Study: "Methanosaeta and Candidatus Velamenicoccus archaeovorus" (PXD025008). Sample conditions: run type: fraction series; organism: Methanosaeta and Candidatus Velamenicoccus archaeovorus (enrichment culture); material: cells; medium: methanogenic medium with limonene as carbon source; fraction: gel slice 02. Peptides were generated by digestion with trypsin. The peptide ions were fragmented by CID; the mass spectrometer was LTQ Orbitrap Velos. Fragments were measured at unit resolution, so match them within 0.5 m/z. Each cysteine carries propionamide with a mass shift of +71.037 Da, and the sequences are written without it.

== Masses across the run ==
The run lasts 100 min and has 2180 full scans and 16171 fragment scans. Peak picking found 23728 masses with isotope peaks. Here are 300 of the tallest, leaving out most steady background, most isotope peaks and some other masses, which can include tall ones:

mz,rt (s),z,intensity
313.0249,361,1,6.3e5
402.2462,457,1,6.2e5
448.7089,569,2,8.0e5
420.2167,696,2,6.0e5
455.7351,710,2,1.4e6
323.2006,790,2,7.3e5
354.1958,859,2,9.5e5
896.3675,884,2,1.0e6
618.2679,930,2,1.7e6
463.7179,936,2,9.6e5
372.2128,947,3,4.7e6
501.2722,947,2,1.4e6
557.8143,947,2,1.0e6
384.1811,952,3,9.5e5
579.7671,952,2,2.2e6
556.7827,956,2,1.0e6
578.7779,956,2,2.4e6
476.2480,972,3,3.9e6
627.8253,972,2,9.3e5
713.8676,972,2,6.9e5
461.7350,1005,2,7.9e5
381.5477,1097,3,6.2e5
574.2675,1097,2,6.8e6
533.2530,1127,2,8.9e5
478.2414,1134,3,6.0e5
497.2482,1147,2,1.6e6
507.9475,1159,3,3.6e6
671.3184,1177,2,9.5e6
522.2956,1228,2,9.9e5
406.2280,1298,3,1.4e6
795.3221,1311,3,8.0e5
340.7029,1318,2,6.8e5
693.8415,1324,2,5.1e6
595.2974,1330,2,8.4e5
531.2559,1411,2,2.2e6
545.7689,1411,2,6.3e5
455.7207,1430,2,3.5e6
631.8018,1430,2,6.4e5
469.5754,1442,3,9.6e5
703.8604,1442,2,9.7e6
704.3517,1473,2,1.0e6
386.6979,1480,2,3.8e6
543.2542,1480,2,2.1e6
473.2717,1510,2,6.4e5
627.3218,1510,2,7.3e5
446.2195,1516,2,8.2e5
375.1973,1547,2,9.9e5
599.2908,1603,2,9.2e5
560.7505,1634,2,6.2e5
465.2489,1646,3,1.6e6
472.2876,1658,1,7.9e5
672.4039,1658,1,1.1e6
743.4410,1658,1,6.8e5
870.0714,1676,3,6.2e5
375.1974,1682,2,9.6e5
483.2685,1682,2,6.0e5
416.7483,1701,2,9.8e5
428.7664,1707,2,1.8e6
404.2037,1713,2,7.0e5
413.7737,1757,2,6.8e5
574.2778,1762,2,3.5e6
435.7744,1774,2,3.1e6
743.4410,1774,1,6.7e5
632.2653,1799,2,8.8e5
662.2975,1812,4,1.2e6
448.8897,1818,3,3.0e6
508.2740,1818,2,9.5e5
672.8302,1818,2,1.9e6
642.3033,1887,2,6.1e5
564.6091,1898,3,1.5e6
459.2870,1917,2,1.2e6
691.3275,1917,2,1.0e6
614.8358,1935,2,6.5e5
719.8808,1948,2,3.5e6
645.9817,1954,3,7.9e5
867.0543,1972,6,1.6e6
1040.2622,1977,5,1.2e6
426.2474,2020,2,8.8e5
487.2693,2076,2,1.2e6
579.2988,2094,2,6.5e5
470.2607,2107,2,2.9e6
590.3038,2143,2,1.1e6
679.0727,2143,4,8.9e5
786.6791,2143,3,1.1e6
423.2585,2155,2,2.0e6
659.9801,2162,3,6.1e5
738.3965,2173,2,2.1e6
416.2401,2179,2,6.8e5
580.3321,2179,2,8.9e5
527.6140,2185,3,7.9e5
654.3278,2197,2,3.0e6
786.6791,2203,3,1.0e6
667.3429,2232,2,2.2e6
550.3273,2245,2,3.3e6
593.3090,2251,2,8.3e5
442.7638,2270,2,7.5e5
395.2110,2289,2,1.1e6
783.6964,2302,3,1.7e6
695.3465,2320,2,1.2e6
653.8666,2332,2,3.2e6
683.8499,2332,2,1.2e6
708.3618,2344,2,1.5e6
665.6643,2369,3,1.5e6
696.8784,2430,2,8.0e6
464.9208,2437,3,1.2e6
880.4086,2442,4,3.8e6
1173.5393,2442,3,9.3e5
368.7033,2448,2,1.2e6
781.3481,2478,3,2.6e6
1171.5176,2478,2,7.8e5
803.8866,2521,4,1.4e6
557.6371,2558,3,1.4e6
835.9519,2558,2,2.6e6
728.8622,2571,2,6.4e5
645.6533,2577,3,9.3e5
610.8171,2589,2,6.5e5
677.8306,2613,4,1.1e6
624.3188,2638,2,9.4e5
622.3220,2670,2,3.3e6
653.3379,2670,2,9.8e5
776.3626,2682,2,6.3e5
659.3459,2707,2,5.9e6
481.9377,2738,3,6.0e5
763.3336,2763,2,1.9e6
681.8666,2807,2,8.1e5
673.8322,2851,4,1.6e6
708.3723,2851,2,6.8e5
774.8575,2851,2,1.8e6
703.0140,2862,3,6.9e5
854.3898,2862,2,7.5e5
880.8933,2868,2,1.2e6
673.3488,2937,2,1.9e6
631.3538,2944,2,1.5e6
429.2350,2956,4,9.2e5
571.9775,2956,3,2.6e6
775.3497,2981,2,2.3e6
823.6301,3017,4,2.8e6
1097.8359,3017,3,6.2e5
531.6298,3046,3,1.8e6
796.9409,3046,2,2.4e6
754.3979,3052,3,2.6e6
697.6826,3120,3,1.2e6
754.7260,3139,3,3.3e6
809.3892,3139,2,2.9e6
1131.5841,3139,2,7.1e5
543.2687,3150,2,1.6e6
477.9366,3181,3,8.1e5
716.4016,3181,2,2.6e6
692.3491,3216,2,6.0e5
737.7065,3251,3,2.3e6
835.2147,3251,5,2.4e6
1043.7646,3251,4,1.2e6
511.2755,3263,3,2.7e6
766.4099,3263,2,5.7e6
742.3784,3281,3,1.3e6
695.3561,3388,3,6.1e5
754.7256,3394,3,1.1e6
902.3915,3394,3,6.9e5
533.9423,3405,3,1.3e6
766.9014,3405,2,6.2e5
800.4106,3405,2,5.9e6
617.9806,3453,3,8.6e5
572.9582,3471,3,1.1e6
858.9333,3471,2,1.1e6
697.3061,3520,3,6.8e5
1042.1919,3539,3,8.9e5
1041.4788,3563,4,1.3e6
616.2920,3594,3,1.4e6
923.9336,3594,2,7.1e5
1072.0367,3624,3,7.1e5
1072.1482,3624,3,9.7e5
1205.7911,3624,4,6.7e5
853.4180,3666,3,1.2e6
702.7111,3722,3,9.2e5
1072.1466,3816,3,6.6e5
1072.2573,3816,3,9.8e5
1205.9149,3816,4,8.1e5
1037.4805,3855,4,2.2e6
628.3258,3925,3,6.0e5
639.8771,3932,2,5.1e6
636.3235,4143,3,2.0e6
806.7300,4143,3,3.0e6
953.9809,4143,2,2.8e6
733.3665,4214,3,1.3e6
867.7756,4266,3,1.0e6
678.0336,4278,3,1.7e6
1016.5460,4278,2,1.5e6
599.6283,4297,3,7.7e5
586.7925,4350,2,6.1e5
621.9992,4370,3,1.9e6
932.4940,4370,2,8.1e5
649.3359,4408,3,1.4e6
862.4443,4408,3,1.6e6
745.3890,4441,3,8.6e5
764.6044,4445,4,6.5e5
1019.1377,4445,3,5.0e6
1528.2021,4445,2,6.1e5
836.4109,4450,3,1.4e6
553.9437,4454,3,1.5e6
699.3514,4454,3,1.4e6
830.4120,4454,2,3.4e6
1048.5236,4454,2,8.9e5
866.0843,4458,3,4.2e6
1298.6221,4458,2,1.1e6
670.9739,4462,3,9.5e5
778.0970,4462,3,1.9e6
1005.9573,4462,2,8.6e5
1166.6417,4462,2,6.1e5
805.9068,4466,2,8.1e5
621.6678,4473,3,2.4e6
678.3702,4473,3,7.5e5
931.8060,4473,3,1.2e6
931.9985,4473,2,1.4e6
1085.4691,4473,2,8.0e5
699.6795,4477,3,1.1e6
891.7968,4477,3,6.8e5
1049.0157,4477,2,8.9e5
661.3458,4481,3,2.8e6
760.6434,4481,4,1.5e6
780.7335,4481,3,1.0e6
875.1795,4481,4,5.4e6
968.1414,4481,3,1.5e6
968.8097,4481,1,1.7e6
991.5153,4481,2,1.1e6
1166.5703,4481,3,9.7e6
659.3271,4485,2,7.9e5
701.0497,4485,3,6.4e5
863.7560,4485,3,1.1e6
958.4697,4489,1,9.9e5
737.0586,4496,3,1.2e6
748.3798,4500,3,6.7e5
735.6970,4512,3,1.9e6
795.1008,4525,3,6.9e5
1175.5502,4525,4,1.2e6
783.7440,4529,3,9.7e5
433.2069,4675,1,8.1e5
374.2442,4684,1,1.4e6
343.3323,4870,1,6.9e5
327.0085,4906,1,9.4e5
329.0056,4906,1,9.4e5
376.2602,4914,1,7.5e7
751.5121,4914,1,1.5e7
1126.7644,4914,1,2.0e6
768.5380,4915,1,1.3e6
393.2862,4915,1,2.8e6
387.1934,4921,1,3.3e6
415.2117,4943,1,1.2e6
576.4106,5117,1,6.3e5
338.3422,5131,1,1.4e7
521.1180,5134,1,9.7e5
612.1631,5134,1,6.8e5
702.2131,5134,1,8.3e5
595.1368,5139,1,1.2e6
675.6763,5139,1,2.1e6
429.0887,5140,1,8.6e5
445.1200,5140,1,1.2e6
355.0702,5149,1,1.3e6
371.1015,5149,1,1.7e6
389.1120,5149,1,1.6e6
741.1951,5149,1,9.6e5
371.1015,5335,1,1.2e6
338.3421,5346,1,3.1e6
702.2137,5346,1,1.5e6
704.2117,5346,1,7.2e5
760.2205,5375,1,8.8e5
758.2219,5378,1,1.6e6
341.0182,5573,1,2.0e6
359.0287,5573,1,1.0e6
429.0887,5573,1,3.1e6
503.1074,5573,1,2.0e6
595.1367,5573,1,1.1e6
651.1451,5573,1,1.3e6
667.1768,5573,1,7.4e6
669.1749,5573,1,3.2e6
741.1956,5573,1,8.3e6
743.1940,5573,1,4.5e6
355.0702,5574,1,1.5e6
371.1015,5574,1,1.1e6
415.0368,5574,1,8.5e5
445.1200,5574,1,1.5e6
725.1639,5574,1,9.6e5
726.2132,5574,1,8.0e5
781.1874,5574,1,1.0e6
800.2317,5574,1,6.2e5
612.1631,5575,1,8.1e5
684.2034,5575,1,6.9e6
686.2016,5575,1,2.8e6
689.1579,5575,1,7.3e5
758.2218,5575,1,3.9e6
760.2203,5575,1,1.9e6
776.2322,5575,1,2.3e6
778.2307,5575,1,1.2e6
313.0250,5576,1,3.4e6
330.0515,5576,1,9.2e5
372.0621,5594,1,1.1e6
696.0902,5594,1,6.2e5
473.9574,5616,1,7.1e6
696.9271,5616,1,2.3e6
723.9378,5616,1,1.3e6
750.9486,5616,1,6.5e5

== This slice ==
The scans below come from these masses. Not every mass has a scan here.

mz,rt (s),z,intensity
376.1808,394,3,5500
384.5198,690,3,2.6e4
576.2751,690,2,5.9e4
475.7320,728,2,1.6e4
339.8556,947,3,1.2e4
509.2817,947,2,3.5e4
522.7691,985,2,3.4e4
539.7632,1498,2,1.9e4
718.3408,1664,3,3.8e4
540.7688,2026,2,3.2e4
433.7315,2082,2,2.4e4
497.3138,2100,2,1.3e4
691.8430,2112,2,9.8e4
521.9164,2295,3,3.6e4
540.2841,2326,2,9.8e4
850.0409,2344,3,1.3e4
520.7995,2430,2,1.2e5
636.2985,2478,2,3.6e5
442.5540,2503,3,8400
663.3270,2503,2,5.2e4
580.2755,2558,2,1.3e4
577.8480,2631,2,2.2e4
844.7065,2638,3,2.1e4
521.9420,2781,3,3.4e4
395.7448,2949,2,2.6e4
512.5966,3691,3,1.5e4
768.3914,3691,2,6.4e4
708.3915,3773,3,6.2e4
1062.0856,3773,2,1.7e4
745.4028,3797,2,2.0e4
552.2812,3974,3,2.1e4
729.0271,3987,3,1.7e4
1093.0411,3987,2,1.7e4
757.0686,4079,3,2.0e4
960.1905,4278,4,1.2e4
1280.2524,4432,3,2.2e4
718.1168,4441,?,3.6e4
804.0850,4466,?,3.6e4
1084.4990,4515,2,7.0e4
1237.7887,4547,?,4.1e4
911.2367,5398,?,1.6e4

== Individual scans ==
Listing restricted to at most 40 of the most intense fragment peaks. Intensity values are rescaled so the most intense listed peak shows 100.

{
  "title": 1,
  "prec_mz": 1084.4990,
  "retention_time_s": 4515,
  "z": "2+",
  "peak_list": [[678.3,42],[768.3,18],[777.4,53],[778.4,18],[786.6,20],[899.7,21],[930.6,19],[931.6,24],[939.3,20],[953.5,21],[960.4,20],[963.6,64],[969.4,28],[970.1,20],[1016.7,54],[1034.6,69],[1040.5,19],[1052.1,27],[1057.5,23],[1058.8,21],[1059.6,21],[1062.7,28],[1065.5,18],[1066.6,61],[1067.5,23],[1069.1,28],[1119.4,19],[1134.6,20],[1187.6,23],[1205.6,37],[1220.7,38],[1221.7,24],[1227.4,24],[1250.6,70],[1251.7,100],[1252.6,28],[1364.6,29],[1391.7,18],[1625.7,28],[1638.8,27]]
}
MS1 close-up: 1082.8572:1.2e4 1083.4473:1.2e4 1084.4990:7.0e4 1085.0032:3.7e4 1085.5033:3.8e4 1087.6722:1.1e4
Best hit: TEWISDDTWAWVTSSIDR (confidence 90%)
Fragment matches:
- 678.3: y(6)
- 777.4: y(7)
- 778.4: y(7) 13C
- 963.6: y(8)
- 969.4: y(16)^2
- 1034.6: y(9)
- 1134.6: b(9)
- 1187.6: b(10)-H2O
- 1205.6: b(10)
- 1220.7: y(10)
- 1221.7: y(10) 13C
- 1391.7: b(11)
- 1638.8: y(14)

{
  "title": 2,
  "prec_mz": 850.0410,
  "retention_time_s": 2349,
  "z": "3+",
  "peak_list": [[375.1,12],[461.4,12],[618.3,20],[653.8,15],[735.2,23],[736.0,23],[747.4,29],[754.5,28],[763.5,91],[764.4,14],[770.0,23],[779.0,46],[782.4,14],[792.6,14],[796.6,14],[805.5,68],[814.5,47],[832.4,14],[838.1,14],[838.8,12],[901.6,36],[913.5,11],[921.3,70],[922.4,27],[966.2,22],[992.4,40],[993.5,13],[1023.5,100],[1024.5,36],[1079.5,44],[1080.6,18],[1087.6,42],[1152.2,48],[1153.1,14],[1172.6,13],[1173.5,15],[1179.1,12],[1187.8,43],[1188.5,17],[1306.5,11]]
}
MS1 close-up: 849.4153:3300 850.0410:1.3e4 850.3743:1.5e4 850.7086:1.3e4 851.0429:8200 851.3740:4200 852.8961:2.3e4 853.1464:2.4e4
Best hit: SAHPM(+15.99)IEIQPADYSACEDQEAR (confidence 99%)
Fragment matches:
- 375.1: y(3)
- 461.4: y(7)^2
- 618.3: y(5)
- 653.8: b(12)^2
- 735.2: b(13)^2
- 747.4: y(6)
- 763.5: y(13)^2
- 770.0: b(14)-H2O^2
- 779.0: b(14)^2
- 782.4: b(7)
- 805.5: b(15)-H2O^2
- 814.5: b(15)^2
- 901.6: b(16)^2
- 921.3: y(7)
- 922.4: y(7) 13C
- 966.2: b(17)^2
- 992.4: y(8)
- 993.5: y(8) 13C
- 1023.5: b(9) or b(18)^2
- 1079.5: y(9)
- 1080.6: y(9) 13C
- 1087.6: b(19)^2
- 1152.2: b(20)^2
- 1187.8: b(21)^2
- 1306.5: b(12)

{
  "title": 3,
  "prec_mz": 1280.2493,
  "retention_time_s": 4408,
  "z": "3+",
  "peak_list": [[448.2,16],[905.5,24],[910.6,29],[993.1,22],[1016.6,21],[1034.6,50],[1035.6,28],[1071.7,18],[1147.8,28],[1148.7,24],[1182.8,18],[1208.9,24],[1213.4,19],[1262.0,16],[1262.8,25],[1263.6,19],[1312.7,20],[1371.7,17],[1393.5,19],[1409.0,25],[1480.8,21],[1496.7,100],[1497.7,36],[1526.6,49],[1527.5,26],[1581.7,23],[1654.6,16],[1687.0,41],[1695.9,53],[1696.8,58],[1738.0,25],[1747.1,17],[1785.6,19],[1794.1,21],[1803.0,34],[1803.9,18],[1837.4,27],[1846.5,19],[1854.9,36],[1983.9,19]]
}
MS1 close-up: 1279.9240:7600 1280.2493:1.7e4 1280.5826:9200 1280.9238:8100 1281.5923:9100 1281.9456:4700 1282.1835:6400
Best hit: DVSEN(+0.98)TEYDKMTIQTVTADSITMDIEDNDITLSK via the M+2 peak (confidence 40%); alternatively DVSENTEYDKMTIQTVTADSITMDIEDNDITLSK via the M+3 peak (confidence 25%); alternatively DVSENTEYDKMTIQ(+0.98)TVTADSITMDIEDNDITLSK via the M+2 peak (confidence 15%); alternatively DVSENTEYDKMTIQTVTADSITMDIEDN(+0.98)DITLSK via the M+2 peak (confidence 10%)
Fragment matches (best match):
- 448.2: y(4)
- 905.5: y(8)
- 1016.6: y(9)-H2O
- 1034.6: y(9)
- 1035.6: y(9) 13C
- 1147.8: y(10)
- 1148.7: y(10) 13C
- 1262.8: y(11) or y(23)^2
- 1393.5: y(12) or b(25)-H2O^2

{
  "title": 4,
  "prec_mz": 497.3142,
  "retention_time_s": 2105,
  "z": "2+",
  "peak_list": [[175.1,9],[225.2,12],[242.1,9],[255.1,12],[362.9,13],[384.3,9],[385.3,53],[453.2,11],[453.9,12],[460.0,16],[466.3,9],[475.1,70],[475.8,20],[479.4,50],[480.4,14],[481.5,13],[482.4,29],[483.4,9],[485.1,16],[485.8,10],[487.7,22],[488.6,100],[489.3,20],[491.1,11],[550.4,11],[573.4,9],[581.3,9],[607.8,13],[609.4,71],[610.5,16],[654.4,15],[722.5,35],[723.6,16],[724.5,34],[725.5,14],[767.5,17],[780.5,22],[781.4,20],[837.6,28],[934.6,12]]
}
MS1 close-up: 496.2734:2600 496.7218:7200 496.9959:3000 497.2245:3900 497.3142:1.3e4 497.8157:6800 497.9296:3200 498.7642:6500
Best hit: RIPLEIPR (confidence 99%)
Fragment matches:
- 175.1: y(1)
- 362.9: y(6)^2
- 385.3: y(3)
- 488.6: precursor-H2O^2
- 609.4: b(5)
- 610.5: b(5) 13C
- 722.5: b(6)
- 723.6: b(6) 13C
- 724.5: y(6)
- 725.5: y(6) 13C
- 837.6: y(7)

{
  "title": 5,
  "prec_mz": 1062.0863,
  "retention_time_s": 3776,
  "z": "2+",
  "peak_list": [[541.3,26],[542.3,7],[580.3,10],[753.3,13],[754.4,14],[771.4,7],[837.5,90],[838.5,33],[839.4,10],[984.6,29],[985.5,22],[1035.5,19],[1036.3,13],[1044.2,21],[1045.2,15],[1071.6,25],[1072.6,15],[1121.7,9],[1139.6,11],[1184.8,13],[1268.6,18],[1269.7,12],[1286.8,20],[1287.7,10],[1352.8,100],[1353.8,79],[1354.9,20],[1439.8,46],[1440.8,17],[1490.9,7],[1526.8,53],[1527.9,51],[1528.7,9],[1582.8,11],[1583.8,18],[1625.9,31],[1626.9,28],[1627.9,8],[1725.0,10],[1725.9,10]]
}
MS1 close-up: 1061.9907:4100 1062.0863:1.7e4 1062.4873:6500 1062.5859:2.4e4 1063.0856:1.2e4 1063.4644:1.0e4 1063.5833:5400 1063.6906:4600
Best hit: NNGLVVSSPALSFPQAPVGIR (confidence 99%)
Fragment matches:
- 541.3: y(5)
- 542.3: y(5) 13C
- 580.3: b(6)-NH3
- 753.3: b(8)-H2O
- 754.4: b(8)-NH3
- 771.4: b(8)
- 837.5: y(8)
- 838.5: y(8) 13C
- 984.6: y(9)
- 985.5: y(9) 13C
- 1035.5: b(11)-NH3
- 1071.6: y(10)
- 1072.6: y(10) 13C
- 1121.7: b(12)-H2O
- 1139.6: b(12)
- 1184.8: y(11)
- 1268.6: b(13)-H2O
- 1269.7: b(13)-H2O 13C
- 1352.8: y(13)
- 1353.8: y(13) 13C
- 1439.8: y(14)
- 1440.8: y(14) 13C
- 1526.8: y(15)
- 1527.9: y(15) 13C
- 1582.8: b(16)
- 1625.9: y(16)
- 1626.9: y(16) 13C
- 1725.0: y(17)
- 1725.9: y(17) 13C

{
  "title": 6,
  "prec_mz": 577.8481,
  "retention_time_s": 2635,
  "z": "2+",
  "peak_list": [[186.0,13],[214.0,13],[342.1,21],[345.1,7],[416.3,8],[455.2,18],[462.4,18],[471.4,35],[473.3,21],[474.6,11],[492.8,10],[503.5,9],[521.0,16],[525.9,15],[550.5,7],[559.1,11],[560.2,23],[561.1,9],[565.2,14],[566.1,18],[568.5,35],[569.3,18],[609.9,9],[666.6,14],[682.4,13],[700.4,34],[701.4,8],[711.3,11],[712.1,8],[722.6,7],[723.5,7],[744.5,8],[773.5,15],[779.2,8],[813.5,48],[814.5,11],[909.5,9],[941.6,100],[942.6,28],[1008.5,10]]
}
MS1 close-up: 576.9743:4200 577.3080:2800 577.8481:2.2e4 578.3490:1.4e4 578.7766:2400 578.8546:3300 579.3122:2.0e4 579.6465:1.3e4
Best hit: NVQINIGAVVK (confidence 99%)
Fragment matches:
- 186.0: a(2)
- 214.0: b(2)
- 342.1: b(3)
- 345.1: y(3)
- 416.3: y(4)
- 455.2: b(4)
- 471.4: y(9)^2
- 473.3: y(5)
- 521.0: y(10)^2
- 568.5: precursor-H2O^2
- 682.4: b(6)
- 700.4: y(7)
- 701.4: y(7) 13C
- 813.5: y(8)
- 814.5: y(8) 13C
- 909.5: b(9)
- 941.6: y(9)
- 942.6: y(9) 13C
- 1008.5: b(10)

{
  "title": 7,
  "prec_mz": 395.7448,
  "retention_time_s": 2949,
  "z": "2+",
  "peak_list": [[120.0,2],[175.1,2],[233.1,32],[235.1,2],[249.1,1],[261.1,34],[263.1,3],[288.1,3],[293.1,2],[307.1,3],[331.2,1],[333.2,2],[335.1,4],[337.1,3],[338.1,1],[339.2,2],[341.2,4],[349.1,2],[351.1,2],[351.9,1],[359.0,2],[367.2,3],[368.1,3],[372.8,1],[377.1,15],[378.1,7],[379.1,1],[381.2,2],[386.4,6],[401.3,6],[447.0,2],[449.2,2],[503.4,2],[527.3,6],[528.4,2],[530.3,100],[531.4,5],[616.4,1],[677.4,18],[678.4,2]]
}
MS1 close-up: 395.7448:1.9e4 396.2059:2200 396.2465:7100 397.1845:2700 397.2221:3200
Best hit: FIVAVNK (confidence 35%)
Fragment matches:
- 233.1: a(2)
- 261.1: y(2) or b(2)
- 530.3: y(5)
- 531.4: y(5) 13C

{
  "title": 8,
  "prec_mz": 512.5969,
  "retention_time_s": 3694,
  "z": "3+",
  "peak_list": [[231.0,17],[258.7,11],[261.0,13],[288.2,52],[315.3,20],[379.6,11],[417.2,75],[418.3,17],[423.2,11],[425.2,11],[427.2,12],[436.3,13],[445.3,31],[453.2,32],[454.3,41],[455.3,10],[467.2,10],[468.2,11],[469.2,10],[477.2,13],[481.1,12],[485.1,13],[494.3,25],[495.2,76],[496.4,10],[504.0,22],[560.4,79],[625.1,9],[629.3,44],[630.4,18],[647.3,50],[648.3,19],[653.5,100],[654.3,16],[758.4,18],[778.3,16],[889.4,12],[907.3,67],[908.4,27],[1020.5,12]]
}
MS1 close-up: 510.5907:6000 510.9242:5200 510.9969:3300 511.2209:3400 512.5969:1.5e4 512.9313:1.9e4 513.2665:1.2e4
Best hit: TEPVGYMELVEIR (confidence 99%)
Fragment matches:
- 231.0: b(2)
- 258.7: y(4)^2
- 288.2: y(2)
- 315.3: y(5)^2 or b(6)-H2O^2
- 379.6: y(6)^2
- 417.2: y(3)
- 418.3: y(3) 13C
- 427.2: b(4)
- 436.3: y(7)-H2O^2
- 445.3: y(7)^2
- 454.3: b(8)^2
- 560.4: b(10)^2
- 625.1: b(11)^2
- 629.3: y(5)
- 630.4: y(5) 13C
- 647.3: b(6)
- 648.3: b(6) 13C
- 653.5: y(11)^2
- 758.4: y(6)
- 778.3: b(7)
- 889.4: y(7)
- 907.3: b(8)
- 908.4: b(8) 13C
- 1020.5: b(9)

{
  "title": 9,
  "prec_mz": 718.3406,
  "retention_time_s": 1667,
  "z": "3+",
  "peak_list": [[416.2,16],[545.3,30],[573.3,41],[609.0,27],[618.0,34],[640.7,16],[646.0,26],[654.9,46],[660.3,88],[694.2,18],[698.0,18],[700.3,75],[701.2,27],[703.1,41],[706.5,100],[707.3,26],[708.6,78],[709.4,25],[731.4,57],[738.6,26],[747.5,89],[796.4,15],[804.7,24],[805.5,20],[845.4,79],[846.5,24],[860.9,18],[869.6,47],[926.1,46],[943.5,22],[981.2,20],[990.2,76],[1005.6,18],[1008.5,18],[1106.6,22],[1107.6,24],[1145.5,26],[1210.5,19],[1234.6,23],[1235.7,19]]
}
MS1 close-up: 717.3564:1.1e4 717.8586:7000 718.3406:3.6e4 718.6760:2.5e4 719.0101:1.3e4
Best hit: KGAIAEGNTTSDYNADEIQR (confidence 99%)
Fragment matches:
- 416.2: y(3)
- 545.3: y(4)
- 573.3: b(12)^2
- 646.0: b(13)-H2O^2
- 654.9: b(13)^2
- 660.3: y(5)
- 698.0: y(12)-H2O^2
- 706.5: y(12)^2
- 731.4: y(6)
- 738.6: b(15)-H2O^2
- 747.5: b(15)^2
- 804.7: b(16)^2
- 845.4: y(7)
- 846.5: y(7) 13C
- 860.9: b(17)-NH3^2 or b(17)-H2O^2
- 869.6: b(17)^2
- 926.1: b(18)^2
- 943.5: b(10)
- 990.2: b(19)^2
- 1008.5: y(8)
- 1106.6: y(9)-NH3
- 1145.5: b(12)
- 1210.5: y(10)

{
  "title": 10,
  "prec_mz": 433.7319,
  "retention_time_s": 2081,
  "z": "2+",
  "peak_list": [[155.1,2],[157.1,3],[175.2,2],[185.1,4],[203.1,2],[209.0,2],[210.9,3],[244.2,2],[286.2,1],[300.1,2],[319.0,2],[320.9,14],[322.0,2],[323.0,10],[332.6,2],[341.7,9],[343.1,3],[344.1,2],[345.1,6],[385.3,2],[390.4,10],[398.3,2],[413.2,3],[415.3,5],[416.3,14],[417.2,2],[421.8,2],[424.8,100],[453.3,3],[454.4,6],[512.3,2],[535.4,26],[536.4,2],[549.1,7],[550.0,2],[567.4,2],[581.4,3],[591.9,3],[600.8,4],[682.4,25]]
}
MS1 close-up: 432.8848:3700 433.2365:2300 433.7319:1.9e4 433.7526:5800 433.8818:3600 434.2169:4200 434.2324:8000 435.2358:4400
Best hit: ALTQFMR (confidence 75%)
Fragment matches:
- 185.1: b(2)
- 341.7: y(5)^2
- 398.3: y(6)^2
- 424.8: precursor-H2O^2
- 453.3: y(3)
- 581.4: y(4)
- 682.4: y(5)

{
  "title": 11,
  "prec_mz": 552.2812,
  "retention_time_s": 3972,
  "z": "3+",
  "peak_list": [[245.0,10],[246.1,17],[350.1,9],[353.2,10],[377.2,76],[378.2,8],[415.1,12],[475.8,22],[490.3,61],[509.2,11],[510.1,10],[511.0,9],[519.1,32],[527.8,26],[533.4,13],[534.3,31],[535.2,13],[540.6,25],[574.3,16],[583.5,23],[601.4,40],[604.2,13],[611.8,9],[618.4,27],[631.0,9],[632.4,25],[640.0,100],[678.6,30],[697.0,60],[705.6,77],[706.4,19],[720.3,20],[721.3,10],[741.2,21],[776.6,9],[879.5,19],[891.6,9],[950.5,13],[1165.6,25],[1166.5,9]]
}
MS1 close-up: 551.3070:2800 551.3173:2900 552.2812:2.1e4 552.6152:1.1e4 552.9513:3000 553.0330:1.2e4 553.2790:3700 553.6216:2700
Best hit: IMGLSVYDASQLMAR (confidence 99%)
Fragment matches:
- 246.1: y(2)
- 353.2: y(6)^2
- 377.2: y(3)
- 378.2: y(3) 13C
- 415.1: b(4)
- 475.8: b(9)^2
- 490.3: y(4)
- 519.1: b(10)^2
- 527.8: y(9)^2
- 574.3: b(11)-H2O^2
- 583.5: b(11)^2
- 601.4: b(6)
- 611.8: y(11)-H2O^2
- 618.4: y(5)
- 631.0: b(12)-H2O^2
- 640.0: b(12)^2
- 705.6: b(13)^2
- 706.4: y(13)^2
- 741.2: b(14)^2
- 776.6: y(7)
- 879.5: b(8)
- 891.6: y(8)
- 950.5: b(9)
- 1165.6: b(11)
- 1166.5: b(11) 13C

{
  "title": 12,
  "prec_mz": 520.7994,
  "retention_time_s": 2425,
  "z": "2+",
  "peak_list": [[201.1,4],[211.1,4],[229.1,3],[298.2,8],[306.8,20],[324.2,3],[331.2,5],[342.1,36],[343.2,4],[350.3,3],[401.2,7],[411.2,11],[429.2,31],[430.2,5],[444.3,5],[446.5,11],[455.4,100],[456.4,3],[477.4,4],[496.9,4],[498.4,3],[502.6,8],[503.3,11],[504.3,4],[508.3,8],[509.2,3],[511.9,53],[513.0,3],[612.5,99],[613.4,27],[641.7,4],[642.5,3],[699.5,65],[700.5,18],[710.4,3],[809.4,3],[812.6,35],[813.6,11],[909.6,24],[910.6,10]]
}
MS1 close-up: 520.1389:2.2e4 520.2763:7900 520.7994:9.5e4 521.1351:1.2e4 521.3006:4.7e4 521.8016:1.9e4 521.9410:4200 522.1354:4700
Best hit: MPLSPAIVGR (confidence 99%)
Fragment matches:
- 201.1: a(2)
- 211.1: b(2)-H2O
- 229.1: b(2)
- 306.8: y(6)^2
- 324.2: b(3)-H2O
- 331.2: y(3)
- 342.1: b(3)
- 350.3: y(7)^2
- 401.2: a(4)
- 411.2: b(4)-H2O
- 429.2: b(4)
- 430.2: b(4) 13C
- 444.3: y(4)
- 446.5: y(9)-H2O^2
- 455.4: y(9)^2
- 508.3: b(5)-H2O
- 509.2: b(5)-H2O 13C
- 511.9: precursor-H2O^2
- 612.5: y(6)
- 613.4: y(6) 13C
- 699.5: y(7)
- 700.5: y(7) 13C
- 710.4: b(7)
- 809.4: b(8)
- 812.6: y(8)
- 813.6: y(8) 13C
- 909.6: y(9)
- 910.6: y(9) 13C

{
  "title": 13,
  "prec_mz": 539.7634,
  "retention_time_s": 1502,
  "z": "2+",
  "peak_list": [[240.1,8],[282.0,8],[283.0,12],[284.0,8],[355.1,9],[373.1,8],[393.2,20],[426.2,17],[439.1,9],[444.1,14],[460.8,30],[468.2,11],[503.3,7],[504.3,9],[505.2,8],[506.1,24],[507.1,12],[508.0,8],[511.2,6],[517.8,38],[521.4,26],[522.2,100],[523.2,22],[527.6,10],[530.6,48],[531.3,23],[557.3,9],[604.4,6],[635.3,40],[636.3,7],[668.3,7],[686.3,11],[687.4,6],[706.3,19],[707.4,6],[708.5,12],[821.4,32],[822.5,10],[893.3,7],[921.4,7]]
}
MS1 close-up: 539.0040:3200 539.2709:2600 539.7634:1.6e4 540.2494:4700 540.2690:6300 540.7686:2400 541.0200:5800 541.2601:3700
Best hit: ASVDAIEAM(+15.99)R (confidence 99%)
Fragment matches:
- 240.1: b(3)-H2O
- 355.1: b(4)-H2O
- 373.1: b(4)
- 393.2: y(3)
- 426.2: b(5)-H2O
- 444.1: b(5)
- 460.8: y(8)^2
- 504.3: y(9)^2 or y(4)-H2O
- 522.2: y(4)
- 523.2: y(4) 13C
- 530.6: precursor-H2O^2
- 557.3: b(6)
- 635.3: y(5)
- 636.3: y(5) 13C
- 668.3: b(7)-H2O
- 686.3: b(7)
- 687.4: b(7) 13C
- 706.3: y(6)
- 707.4: y(6) 13C
- 821.4: y(7)
- 822.5: y(7) 13C

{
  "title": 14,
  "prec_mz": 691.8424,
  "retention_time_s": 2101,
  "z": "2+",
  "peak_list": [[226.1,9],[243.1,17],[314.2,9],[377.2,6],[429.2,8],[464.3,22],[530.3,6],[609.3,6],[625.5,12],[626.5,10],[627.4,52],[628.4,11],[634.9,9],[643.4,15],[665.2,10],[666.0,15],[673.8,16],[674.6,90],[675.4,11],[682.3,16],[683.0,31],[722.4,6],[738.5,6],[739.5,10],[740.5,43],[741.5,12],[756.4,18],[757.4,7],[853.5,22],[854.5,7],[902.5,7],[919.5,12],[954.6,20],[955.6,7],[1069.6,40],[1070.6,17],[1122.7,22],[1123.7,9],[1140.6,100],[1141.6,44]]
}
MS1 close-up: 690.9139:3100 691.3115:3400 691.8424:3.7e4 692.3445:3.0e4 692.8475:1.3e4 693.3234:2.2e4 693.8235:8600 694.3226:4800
Best hit: NQADTLIYSTEK (confidence 99%)
Fragment matches:
- 226.1: b(2)-NH3
- 243.1: b(2)
- 314.2: b(3)
- 377.2: y(3)
- 429.2: b(4)
- 464.3: y(4)
- 530.3: b(5)
- 609.3: y(5)-H2O
- 627.4: y(5)
- 628.4: y(5) 13C
- 634.9: y(11)^2
- 643.4: b(6)
- 683.0: precursor-H2O^2
- 722.4: y(6)-H2O
- 738.5: b(7)-H2O
- 739.5: b(7)-NH3
- 740.5: y(6)
- 741.5: y(6) 13C
- 756.4: b(7)
- 757.4: b(7) 13C
- 853.5: y(7)
- 854.5: y(7) 13C
- 902.5: b(8)-NH3
- 919.5: b(8)
- 954.6: y(8)
- 955.6: y(8) 13C
- 1069.6: y(9)
- 1070.6: y(9) 13C
- 1122.7: y(10)-H2O
- 1123.7: y(10)-H2O 13C
- 1140.6: y(10)
- 1141.6: y(10) 13C

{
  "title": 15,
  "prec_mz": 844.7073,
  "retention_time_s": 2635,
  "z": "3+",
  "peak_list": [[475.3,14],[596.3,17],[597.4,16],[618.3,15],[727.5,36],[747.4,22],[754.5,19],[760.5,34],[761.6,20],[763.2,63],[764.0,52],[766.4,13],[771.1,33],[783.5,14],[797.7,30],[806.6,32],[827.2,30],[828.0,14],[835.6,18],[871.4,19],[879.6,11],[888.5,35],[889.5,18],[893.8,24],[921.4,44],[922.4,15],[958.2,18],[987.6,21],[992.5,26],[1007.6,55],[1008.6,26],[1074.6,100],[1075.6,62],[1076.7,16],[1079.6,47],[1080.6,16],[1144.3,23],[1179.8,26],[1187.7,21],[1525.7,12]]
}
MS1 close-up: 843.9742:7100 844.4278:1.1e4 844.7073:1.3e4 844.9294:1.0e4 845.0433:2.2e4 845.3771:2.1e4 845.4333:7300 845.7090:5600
Compared with scan 2, this peptide measures about 16.00 Da lighter. Recurring here: that scan's y(5), y(6), y(7), y(8) and y(13)^2. Moved by the same mass, divided by the ion's charge: that scan's b(7) to 766.4, b(13)^2 to 727.5, b(14)^2 to 771.1, b(15)^2 to 806.6, b(16)^2 to 893.8.
Best hit: SAHPMIEIQPADYSACEDQEAR (confidence 99%)
Fragment matches:
- 618.3: y(5)
- 727.5: b(13)^2
- 747.4: y(6)
- 754.5: y(13)-H2O^2
- 763.2: y(13)^2
- 766.4: b(7)
- 771.1: b(14)^2
- 806.6: b(15)^2
- 827.2: y(14)^2
- 879.6: b(8)
- 893.8: b(16)^2
- 921.4: y(7)
- 922.4: y(7) 13C
- 958.2: b(17)^2
- 992.5: y(8)
- 1007.6: b(9)
- 1008.6: b(9) 13C
- 1079.6: b(19)^2 or y(9)
- 1144.3: b(20)^2
- 1179.8: b(21)^2
- 1187.7: y(20)^2
- 1525.7: y(13)

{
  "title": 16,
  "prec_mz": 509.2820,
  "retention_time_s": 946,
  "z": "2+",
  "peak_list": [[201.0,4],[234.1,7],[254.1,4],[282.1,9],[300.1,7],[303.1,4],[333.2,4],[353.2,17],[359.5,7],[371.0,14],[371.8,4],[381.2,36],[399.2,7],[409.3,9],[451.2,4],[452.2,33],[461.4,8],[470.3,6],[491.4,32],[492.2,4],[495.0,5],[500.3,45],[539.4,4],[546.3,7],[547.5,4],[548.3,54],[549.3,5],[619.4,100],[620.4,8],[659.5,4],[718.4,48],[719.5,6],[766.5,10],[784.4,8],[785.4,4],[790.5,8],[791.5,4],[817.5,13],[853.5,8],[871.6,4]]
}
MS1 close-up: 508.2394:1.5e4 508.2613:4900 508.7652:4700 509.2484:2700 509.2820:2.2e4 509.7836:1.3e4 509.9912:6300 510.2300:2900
Best hit: EAVVASQVSK (confidence 99%)
Fragment matches:
- 201.0: b(2)
- 234.1: y(2)
- 282.1: b(3)-H2O
- 300.1: b(3)
- 333.2: y(3)
- 381.2: b(4)-H2O
- 399.2: b(4)
- 409.3: y(8)^2
- 452.2: b(5)-H2O
- 461.4: y(4)
- 470.3: b(5)
- 500.3: precursor-H2O^2
- 539.4: b(6)-H2O
- 548.3: y(5)
- 549.3: y(5) 13C
- 619.4: y(6)
- 620.4: y(6) 13C
- 718.4: y(7)
- 719.5: y(7) 13C
- 766.5: b(8)-H2O
- 784.4: b(8)
- 785.4: b(8) 13C
- 817.5: y(8)
- 853.5: b(9)-H2O

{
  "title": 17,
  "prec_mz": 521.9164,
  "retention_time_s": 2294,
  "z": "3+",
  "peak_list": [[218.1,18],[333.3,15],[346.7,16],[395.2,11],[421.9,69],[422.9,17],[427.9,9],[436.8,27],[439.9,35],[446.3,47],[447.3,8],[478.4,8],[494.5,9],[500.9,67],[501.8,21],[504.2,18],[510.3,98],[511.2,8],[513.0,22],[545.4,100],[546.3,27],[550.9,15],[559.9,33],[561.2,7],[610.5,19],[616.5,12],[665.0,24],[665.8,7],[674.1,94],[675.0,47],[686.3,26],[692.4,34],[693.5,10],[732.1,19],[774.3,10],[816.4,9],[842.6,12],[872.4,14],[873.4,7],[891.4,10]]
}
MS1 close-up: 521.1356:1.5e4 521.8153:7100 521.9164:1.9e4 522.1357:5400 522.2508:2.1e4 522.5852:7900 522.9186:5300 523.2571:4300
Best hit: TDKPEDWM(+15.99)VIDAK (confidence 99%)
Fragment matches:
- 218.1: y(2)
- 333.3: y(3)
- 346.7: y(6)^2
- 427.9: b(7)-H2O^2
- 436.8: b(7)^2
- 439.9: y(7)^2
- 446.3: y(4)
- 447.3: y(4) 13C
- 510.3: b(8)^2
- 545.4: y(5)
- 546.3: y(5) 13C
- 550.9: b(9)-H2O^2
- 559.9: b(9)^2
- 610.5: y(10)^2
- 616.5: b(10)^2
- 665.0: b(11)-H2O^2
- 674.1: b(11)^2 or y(11)^2
- 686.3: b(6)
- 692.4: y(6)
- 693.5: y(6) 13C
- 732.1: y(12)^2
- 872.4: b(7)
- 873.4: b(7) 13C

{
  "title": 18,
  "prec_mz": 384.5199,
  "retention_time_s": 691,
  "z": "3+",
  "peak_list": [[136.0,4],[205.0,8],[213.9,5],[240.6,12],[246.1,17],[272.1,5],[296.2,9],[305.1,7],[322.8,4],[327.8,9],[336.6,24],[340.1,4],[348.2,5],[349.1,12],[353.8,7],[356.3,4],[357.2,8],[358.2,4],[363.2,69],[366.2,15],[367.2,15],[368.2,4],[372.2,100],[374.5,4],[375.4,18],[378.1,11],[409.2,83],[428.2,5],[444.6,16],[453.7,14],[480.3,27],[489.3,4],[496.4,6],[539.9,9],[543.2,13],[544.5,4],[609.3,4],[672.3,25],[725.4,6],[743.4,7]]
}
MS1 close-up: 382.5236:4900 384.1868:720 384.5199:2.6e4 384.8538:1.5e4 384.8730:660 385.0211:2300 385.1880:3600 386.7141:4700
Best hit: RAEADEAYAR (confidence 99%)
Fragment matches:
- 136.0: Y immonium
- 240.6: y(4)^2
- 246.1: y(2)
- 272.1: b(5)^2
- 296.2: y(5)-H2O^2
- 305.1: y(5)^2
- 327.8: b(6)-H2O^2
- 336.6: b(6)^2
- 340.1: b(3)-NH3
- 357.2: b(3)
- 363.2: y(6)^2 or b(7)-H2O^2
- 372.2: b(7)^2
- 409.2: y(3)
- 428.2: b(4)
- 444.6: b(8)-H2O^2
- 453.7: b(8)^2 or y(8)-H2O^2
- 480.3: y(4)
- 543.2: b(5)
- 609.3: y(5)
- 672.3: b(6)
- 725.4: b(7)-H2O
- 743.4: b(7)

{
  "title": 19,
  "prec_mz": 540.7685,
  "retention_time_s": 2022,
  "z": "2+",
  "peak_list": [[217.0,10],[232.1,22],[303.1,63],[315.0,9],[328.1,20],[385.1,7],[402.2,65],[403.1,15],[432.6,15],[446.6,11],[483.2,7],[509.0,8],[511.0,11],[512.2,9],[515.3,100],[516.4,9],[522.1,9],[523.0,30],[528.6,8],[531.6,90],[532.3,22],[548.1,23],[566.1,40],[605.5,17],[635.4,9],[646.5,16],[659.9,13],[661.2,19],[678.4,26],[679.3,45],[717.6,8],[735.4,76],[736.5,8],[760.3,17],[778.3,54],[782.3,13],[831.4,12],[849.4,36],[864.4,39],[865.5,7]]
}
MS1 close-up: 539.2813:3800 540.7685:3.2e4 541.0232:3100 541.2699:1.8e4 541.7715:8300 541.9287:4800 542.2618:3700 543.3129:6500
Best hit: DTEGYLVAGR (confidence 99%)
Fragment matches:
- 217.0: b(2)
- 232.1: y(2)
- 303.1: y(3)
- 328.1: b(3)-H2O
- 385.1: b(4)-H2O
- 402.2: y(4)
- 403.1: b(4)
- 483.2: y(9)^2
- 515.3: y(5)
- 516.4: y(5) 13C
- 531.6: precursor-H2O^2
- 548.1: b(5)-H2O
- 566.1: b(5)
- 661.2: b(6)-H2O
- 678.4: y(6)
- 679.3: b(6)
- 735.4: y(7)
- 736.5: y(7) 13C
- 760.3: b(7)-H2O
- 778.3: b(7)
- 831.4: b(8)-H2O
- 849.4: b(8)
- 864.4: y(8)
- 865.5: y(8) 13C

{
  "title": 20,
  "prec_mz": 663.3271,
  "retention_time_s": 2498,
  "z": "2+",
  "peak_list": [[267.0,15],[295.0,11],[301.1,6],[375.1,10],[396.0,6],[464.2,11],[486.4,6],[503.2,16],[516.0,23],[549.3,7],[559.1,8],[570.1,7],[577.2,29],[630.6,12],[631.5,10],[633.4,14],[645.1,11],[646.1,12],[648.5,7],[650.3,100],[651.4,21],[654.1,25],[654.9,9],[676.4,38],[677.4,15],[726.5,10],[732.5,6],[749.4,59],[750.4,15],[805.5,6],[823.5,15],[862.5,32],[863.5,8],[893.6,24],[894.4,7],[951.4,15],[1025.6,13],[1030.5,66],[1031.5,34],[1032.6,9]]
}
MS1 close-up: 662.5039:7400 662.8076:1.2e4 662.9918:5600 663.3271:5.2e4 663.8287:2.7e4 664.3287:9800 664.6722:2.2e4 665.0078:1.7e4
Best hit: AGGDYLVFQNNK (confidence 99%)
Fragment matches:
- 301.1: b(4)
- 375.1: y(3)
- 464.2: b(5)
- 486.4: y(4)-NH3
- 503.2: y(4)
- 549.3: a(6)
- 559.1: b(6)-H2O
- 577.2: b(6)
- 633.4: y(5)-NH3
- 648.5: a(7)
- 650.3: y(5)
- 651.4: y(5) 13C
- 676.4: b(7)
- 677.4: b(7) 13C
- 732.5: y(6)-NH3
- 749.4: y(6)
- 750.4: y(6) 13C
- 805.5: b(8)-H2O
- 823.5: b(8)
- 862.5: y(7)
- 863.5: y(7) 13C
- 951.4: b(9)
- 1025.6: y(8)

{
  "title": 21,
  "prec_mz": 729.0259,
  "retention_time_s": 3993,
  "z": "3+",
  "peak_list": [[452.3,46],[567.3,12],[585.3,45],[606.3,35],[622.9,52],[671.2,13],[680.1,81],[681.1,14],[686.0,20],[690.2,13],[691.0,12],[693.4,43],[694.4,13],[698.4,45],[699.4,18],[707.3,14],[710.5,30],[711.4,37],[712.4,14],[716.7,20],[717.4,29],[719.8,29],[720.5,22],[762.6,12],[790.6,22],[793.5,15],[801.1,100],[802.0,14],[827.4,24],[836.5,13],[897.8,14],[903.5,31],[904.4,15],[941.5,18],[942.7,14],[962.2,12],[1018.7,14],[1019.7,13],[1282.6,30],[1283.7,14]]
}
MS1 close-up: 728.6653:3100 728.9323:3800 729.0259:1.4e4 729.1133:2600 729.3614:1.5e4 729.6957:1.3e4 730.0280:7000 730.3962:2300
Best hit: GEGDLILENPEDPLSGGMTIK (confidence 90%)
Fragment matches:
- 452.3: y(9)^2
- 567.3: b(6)-H2O
- 585.3: b(6)
- 606.3: y(6)
- 622.9: y(12)^2
- 680.1: y(13)^2
- 690.2: b(13)^2
- 693.4: y(7)
- 694.4: y(7) 13C
- 698.4: b(7)
- 699.4: b(7) 13C
- 790.6: b(15)^2
- 801.1: y(15)^2
- 827.4: b(8)
- 903.5: y(9)
- 904.4: y(9) 13C
- 941.5: b(9)
- 1018.7: y(10)
- 1282.6: b(12)
- 1283.7: b(12) 13C

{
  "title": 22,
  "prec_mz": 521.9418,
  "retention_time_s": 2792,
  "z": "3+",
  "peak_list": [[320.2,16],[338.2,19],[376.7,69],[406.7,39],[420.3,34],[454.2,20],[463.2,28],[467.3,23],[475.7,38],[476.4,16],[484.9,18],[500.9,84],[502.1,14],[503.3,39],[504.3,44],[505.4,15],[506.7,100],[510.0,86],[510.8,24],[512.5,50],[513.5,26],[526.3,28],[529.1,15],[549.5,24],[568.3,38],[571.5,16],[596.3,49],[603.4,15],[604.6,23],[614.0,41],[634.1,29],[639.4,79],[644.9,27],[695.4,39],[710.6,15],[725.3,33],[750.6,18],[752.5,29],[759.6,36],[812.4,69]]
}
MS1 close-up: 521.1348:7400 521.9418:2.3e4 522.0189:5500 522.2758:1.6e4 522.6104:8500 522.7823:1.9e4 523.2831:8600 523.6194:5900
Best hit: RGGALALLSEEEYR (confidence 99%)
Fragment matches:
- 320.2: b(7)^2 or y(2)-H2O
- 338.2: y(2)
- 376.7: b(8)^2
- 406.7: y(6)^2
- 420.3: b(9)^2
- 454.2: y(7)-H2O^2
- 463.2: y(7)^2
- 467.3: y(3)
- 484.9: b(10)^2
- 526.3: b(6)
- 549.5: b(11)^2
- 596.3: y(4)
- 614.0: b(12)^2
- 639.4: b(7)
- 695.4: b(13)^2
- 725.3: y(5)
- 752.5: b(8)
- 812.4: y(6)

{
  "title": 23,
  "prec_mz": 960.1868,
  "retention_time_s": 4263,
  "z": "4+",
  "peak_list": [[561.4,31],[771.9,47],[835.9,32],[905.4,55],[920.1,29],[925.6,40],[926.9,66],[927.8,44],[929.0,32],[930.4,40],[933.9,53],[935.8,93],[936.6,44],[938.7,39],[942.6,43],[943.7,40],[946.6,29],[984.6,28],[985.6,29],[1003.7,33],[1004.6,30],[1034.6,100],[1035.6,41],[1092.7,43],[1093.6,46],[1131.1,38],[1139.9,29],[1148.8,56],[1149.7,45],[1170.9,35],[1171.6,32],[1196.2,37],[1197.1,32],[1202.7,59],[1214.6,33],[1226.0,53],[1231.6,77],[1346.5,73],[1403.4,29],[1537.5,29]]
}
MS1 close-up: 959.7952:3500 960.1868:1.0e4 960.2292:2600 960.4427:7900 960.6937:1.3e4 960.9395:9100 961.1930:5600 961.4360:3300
Best hit: DVSENTEYDKMTIQTVTADSITMDIEDNDITLSK via the M+2 peak (confidence 20%); alternatively DVSEN(+0.98)TEYDKMTIQTVTADSITMDIEDNDITLSK via the M+1 peak (confidence 15%); alternatively DVSENTEYDKMTIQTVTADSITMDIEDN(+0.98)DITLSK via the M+1 peak (confidence 15%); alternatively DVSENTEYDKMTIQ(+0.98)TVTADSITMDIEDNDITLSK via the M+1 peak (confidence 5%)
Fragment matches (best match):
- 561.4: y(5)
- 905.4: y(8)
- 1034.6: y(9)
- 1035.6: y(9) 13C

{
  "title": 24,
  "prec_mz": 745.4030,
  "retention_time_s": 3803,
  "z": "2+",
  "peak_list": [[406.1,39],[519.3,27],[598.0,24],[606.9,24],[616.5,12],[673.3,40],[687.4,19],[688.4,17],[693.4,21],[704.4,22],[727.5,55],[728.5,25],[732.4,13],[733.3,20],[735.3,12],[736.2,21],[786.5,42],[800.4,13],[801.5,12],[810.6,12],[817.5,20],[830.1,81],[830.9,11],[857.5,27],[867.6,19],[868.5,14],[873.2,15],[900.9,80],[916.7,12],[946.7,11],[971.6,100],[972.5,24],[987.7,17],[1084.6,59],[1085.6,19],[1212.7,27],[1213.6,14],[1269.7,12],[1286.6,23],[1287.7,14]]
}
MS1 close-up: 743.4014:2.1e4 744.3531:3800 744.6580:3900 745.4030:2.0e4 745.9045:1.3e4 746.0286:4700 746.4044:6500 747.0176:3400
Best hit: NYQINAINELLGK (confidence 99%)
Fragment matches:
- 406.1: b(3)
- 519.3: b(4)
- 598.0: y(11)-H2O^2
- 606.9: y(11)^2
- 673.3: y(6)
- 687.4: b(6)-NH3
- 704.4: b(6)
- 736.2: precursor-H2O^2
- 786.5: y(7)
- 800.4: b(7)-NH3
- 817.5: b(7)
- 857.5: y(8)
- 971.6: y(9)
- 972.5: y(9) 13C
- 1084.6: y(10)
- 1085.6: y(10) 13C
- 1212.7: y(11)
- 1213.6: y(11) 13C
- 1269.7: b(11)-NH3
- 1286.6: b(11)
- 1287.7: b(11) 13C

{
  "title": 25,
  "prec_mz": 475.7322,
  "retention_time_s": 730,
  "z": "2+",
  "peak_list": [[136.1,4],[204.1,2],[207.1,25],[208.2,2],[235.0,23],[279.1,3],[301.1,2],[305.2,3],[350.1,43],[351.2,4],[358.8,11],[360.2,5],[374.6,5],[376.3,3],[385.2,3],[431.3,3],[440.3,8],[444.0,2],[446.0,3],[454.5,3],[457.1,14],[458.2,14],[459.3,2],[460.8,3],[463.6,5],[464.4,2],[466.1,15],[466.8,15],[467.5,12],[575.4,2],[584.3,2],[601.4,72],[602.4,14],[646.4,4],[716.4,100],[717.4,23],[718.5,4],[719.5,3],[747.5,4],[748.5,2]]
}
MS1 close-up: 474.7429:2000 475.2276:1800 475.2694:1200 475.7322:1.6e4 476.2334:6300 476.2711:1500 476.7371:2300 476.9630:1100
Best hit: AYDPQATGK (confidence 99%)
Fragment matches:
- 136.1: Y immonium
- 204.1: y(2)
- 207.1: a(2)
- 235.0: b(2)
- 305.2: y(3)
- 350.1: b(3)
- 351.2: b(3) 13C
- 358.8: y(7)^2
- 376.3: y(4)
- 440.3: y(8)^2
- 466.8: precursor-H2O^2
- 575.4: b(5)
- 584.3: y(6)-NH3
- 601.4: y(6)
- 602.4: y(6) 13C
- 646.4: b(6)
- 716.4: y(7)
- 717.4: y(7) 13C
- 747.5: b(7)
- 748.5: b(7) 13C

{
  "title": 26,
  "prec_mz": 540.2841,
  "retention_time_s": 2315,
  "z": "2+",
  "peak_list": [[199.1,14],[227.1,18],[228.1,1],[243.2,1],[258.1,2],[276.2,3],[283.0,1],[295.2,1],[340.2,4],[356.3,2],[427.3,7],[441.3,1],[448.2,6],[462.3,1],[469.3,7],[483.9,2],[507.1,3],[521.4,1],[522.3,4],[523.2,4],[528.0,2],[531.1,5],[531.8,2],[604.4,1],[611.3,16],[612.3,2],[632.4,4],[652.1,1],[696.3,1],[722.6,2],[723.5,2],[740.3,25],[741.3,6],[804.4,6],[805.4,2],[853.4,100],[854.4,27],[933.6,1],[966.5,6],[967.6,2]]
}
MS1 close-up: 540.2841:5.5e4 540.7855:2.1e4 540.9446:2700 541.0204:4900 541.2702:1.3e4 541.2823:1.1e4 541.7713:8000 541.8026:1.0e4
Best hit: ILLEYGDEK (confidence 99%)
Fragment matches:
- 199.1: a(2)
- 227.1: b(2)
- 276.2: y(2)
- 340.2: b(3)
- 427.3: y(7)^2
- 448.2: y(4)
- 469.3: b(4)
- 483.9: y(8)^2
- 611.3: y(5)
- 612.3: y(5) 13C
- 632.4: b(5)
- 740.3: y(6)
- 741.3: y(6) 13C
- 804.4: b(7)
- 805.4: b(7) 13C
- 853.4: y(7)
- 854.4: y(7) 13C
- 966.5: y(8)
- 967.6: y(8) 13C

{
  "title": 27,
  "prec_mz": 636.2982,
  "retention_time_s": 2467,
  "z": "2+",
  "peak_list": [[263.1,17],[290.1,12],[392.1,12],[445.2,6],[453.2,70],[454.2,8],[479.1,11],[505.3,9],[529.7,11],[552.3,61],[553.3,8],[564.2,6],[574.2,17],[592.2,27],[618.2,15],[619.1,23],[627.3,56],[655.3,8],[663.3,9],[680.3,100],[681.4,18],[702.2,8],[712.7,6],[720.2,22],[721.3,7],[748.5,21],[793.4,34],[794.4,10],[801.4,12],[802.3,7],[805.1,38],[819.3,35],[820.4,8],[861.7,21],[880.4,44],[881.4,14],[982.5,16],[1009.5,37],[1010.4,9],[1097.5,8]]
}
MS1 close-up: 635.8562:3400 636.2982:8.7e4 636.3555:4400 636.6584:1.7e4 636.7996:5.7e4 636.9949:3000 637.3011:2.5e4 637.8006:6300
Best hit: FDESLQVYDR (confidence 99%)
Fragment matches:
- 263.1: b(2)
- 290.1: y(2)
- 392.1: b(3)
- 453.2: y(3)
- 454.2: y(3) 13C
- 479.1: b(4)
- 505.3: y(8)^2
- 552.3: y(4)
- 553.3: y(4) 13C
- 564.2: a(5)
- 574.2: b(5)-H2O
- 592.2: b(5)
- 627.3: precursor-H2O^2
- 663.3: y(5)-NH3
- 680.3: y(5)
- 681.4: y(5) 13C
- 702.2: b(6)-H2O
- 720.2: b(6)
- 721.3: b(6) 13C
- 793.4: y(6)
- 794.4: y(6) 13C
- 801.4: b(7)-H2O
- 819.3: b(7)
- 820.4: b(7) 13C
- 880.4: y(7)
- 881.4: y(7) 13C
- 982.5: b(8)
- 1009.5: y(8)
- 1010.4: y(8) 13C
- 1097.5: b(9)

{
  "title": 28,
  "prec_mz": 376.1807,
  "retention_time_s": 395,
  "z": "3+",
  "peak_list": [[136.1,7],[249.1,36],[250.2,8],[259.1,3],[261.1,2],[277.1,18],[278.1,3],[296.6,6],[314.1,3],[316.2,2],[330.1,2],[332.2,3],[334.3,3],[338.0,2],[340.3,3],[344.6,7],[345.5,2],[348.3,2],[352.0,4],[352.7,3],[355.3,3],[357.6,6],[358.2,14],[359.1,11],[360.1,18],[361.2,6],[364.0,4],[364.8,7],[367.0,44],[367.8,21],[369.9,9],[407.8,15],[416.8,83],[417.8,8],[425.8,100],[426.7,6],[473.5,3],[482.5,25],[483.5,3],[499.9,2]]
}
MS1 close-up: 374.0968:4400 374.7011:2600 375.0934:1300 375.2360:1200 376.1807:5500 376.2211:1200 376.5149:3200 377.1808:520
Best hit: YIEEGHHGGK (confidence 99%)
Fragment matches:
- 249.1: a(2)
- 261.1: y(3)
- 277.1: b(2)
- 416.8: y(8)-H2O^2
- 425.8: y(8)^2
- 482.5: y(9)^2

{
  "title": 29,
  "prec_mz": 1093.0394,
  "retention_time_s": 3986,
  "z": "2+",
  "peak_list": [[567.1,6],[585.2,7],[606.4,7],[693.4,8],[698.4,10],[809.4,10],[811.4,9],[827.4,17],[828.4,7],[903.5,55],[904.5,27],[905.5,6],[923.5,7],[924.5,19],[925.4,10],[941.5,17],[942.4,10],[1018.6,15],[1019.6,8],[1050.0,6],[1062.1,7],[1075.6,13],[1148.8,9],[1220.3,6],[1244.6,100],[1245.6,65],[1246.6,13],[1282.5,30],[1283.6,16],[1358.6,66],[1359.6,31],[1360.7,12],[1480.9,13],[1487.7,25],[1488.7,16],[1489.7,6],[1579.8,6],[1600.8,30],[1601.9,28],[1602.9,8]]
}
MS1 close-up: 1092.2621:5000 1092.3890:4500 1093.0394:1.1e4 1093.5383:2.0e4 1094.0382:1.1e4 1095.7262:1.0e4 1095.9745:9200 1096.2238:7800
Same neutral mass as scan 21, at another charge and at about the same time. Shared peaks include that scan's b(7), b(8), b(9), b(12), y(6), y(7), y(9) and y(10).
Best hit: GEGDLILENPEDPLSGGMTIK (confidence 90%)
Fragment matches:
- 567.1: b(6)-H2O
- 585.2: b(6)
- 606.4: y(6)
- 693.4: y(7)
- 698.4: b(7)
- 809.4: b(8)-H2O
- 827.4: b(8)
- 828.4: b(8) 13C
- 903.5: y(9)
- 904.5: y(9) 13C
- 923.5: b(9)-H2O
- 924.5: b(9)-NH3
- 925.4: b(9)-NH3 13C
- 941.5: b(9)
- 942.4: b(9) 13C
- 1018.6: y(10)
- 1019.6: y(10) 13C
- 1244.6: y(12)
- 1245.6: y(12) 13C
- 1282.5: b(12)
- 1283.6: b(12) 13C
- 1358.6: y(13)
- 1359.6: y(13) 13C
- 1487.7: y(14)
- 1488.7: y(14) 13C
- 1579.8: b(15)
- 1600.8: y(15)
- 1601.9: y(15) 13C

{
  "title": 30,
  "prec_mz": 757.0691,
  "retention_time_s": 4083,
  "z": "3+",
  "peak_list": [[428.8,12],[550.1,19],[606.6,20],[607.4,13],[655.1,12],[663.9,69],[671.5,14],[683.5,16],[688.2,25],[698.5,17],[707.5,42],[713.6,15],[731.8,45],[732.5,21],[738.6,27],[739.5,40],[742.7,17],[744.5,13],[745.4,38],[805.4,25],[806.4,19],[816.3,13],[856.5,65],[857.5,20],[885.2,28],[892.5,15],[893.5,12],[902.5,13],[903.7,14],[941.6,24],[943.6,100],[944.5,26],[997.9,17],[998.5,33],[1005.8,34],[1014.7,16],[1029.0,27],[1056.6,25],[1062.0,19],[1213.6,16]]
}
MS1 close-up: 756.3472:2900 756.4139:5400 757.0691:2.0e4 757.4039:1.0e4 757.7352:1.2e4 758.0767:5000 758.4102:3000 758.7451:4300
Best hit: LQSGADVDVITNLSPEELIQK (confidence 90%)
Fragment matches:
- 428.8: y(7)^2
- 663.9: b(13)^2
- 671.5: b(7)
- 698.5: b(14)-H2O^2
- 707.5: b(14)^2
- 742.7: y(13)^2
- 856.5: y(7)
- 857.5: y(7) 13C
- 885.2: b(17)^2
- 941.6: b(18)^2
- 943.6: y(8)
- 944.5: y(8) 13C
- 997.9: b(19)^2
- 998.5: b(10)
- 1014.7: y(19)^2
- 1056.6: y(9)
- 1062.0: b(20)^2
- 1213.6: b(12)

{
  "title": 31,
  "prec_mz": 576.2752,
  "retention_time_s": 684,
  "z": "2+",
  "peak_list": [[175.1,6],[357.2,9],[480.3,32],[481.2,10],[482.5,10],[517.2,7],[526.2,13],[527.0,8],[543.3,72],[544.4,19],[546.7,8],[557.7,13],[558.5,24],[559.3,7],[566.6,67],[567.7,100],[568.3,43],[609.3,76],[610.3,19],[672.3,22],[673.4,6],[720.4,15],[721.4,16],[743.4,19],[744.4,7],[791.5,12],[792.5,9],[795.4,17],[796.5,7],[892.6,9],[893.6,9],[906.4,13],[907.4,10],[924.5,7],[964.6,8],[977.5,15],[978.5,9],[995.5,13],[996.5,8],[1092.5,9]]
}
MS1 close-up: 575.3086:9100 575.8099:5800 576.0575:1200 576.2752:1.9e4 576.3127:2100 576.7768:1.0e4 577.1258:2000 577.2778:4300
Same neutral mass as scan 18, at another charge and at about the same time. The peaks in common include that scan's b(3), b(5), b(6), b(7), y(4) and y(5).
Best hit: RAEADEAYAR (confidence 99%)
Fragment matches:
- 175.1: y(1)
- 357.2: b(3)
- 480.3: y(4)
- 481.2: y(4) 13C
- 543.3: b(5)
- 544.4: b(5) 13C
- 567.7: precursor-H2O^2
- 609.3: y(5)
- 610.3: y(5) 13C
- 672.3: b(6)
- 673.4: b(6) 13C
- 743.4: b(7)
- 744.4: b(7) 13C
- 795.4: y(7)
- 796.5: y(7) 13C
- 906.4: b(8)
- 924.5: y(8)
- 977.5: b(9)
- 995.5: y(9)
- 996.5: y(9) 13C

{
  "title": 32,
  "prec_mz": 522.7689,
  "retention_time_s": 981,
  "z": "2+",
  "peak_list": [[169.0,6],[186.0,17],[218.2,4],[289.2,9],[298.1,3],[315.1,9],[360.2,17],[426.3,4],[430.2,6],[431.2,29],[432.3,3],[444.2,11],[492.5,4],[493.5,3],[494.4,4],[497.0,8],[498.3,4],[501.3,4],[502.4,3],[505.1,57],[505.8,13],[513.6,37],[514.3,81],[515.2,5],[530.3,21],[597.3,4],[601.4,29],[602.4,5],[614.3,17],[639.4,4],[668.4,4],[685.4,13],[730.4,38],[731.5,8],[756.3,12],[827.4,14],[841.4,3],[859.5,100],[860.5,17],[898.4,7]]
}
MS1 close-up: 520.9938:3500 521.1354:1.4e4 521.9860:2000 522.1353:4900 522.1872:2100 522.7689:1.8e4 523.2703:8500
Best hit: GQEEAVAAAAK (confidence 99%)
Fragment matches:
- 169.0: b(2)-NH3
- 186.0: b(2)
- 218.2: y(2)
- 289.2: y(3)
- 298.1: b(3)-NH3
- 315.1: b(3)
- 360.2: y(4)
- 426.3: b(4)-H2O
- 430.2: y(9)^2
- 431.2: y(5)
- 432.3: y(5) 13C
- 444.2: b(4)
- 494.4: y(10)^2
- 498.3: b(5)-NH3
- 513.6: precursor-H2O^2
- 515.2: b(5)
- 530.3: y(6)
- 597.3: b(6)-NH3
- 601.4: y(7)
- 602.4: y(7) 13C
- 614.3: b(6)
- 668.4: b(7)-NH3
- 685.4: b(7)
- 730.4: y(8)
- 731.5: y(8) 13C
- 756.3: b(8)
- 827.4: b(9)
- 841.4: y(9)-H2O
- 859.5: y(9)
- 860.5: y(9) 13C
- 898.4: b(10)

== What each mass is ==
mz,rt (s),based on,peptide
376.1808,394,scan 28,YIEEGHHGGK
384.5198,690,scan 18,RAEADEAYAR
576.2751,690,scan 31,RAEADEAYAR
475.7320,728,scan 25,AYDPQATGK
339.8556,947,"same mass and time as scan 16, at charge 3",EAVVASQVSK
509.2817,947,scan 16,EAVVASQVSK
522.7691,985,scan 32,GQEEAVAAAAK
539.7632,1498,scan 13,ASVDAIEAM(+15.99)R
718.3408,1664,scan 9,KGAIAEGNTTSDYNADEIQR
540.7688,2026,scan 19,DTEGYLVAGR
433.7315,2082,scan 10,ALTQFMR (uncertain)
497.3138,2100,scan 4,RIPLEIPR
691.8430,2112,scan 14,NQADTLIYSTEK
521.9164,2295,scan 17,TDKPEDWM(+15.99)VIDAK
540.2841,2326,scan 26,ILLEYGDEK
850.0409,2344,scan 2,SAHPM(+15.99)IEIQPADYSACEDQEAR
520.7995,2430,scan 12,MPLSPAIVGR
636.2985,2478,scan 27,FDESLQVYDR
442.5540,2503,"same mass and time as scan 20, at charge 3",AGGDYLVFQNNK
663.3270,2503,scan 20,AGGDYLVFQNNK
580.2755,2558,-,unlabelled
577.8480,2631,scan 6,NVQINIGAVVK
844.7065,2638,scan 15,SAHPMIEIQPADYSACEDQEAR
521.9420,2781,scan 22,RGGALALLSEEEYR
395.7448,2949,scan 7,FIVAVNK (only a guess)
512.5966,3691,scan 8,TEPVGYMELVEIR
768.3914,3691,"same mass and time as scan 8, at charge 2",TEPVGYMELVEIR
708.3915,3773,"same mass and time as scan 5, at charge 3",NNGLVVSSPALSFPQAPVGIR
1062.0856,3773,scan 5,NNGLVVSSPALSFPQAPVGIR
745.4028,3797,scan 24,NYQINAINELLGK
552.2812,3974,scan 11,IMGLSVYDASQLMAR
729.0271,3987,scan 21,GEGDLILENPEDPLSGGMTIK
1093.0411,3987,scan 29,GEGDLILENPEDPLSGGMTIK
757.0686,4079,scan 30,LQSGADVDVITNLSPEELIQK
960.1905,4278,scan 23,DVSENTEYDKMTIQTVTADSITMDIEDNDITLSK via the M+2 peak (only a guess)
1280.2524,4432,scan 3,DVSEN(+0.98)TEYDKMTIQTVTADSITMDIEDNDITLSK via the M+2 peak (uncertain)
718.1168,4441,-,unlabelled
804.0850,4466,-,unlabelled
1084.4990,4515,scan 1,TEWISDDTWAWVTSSIDR
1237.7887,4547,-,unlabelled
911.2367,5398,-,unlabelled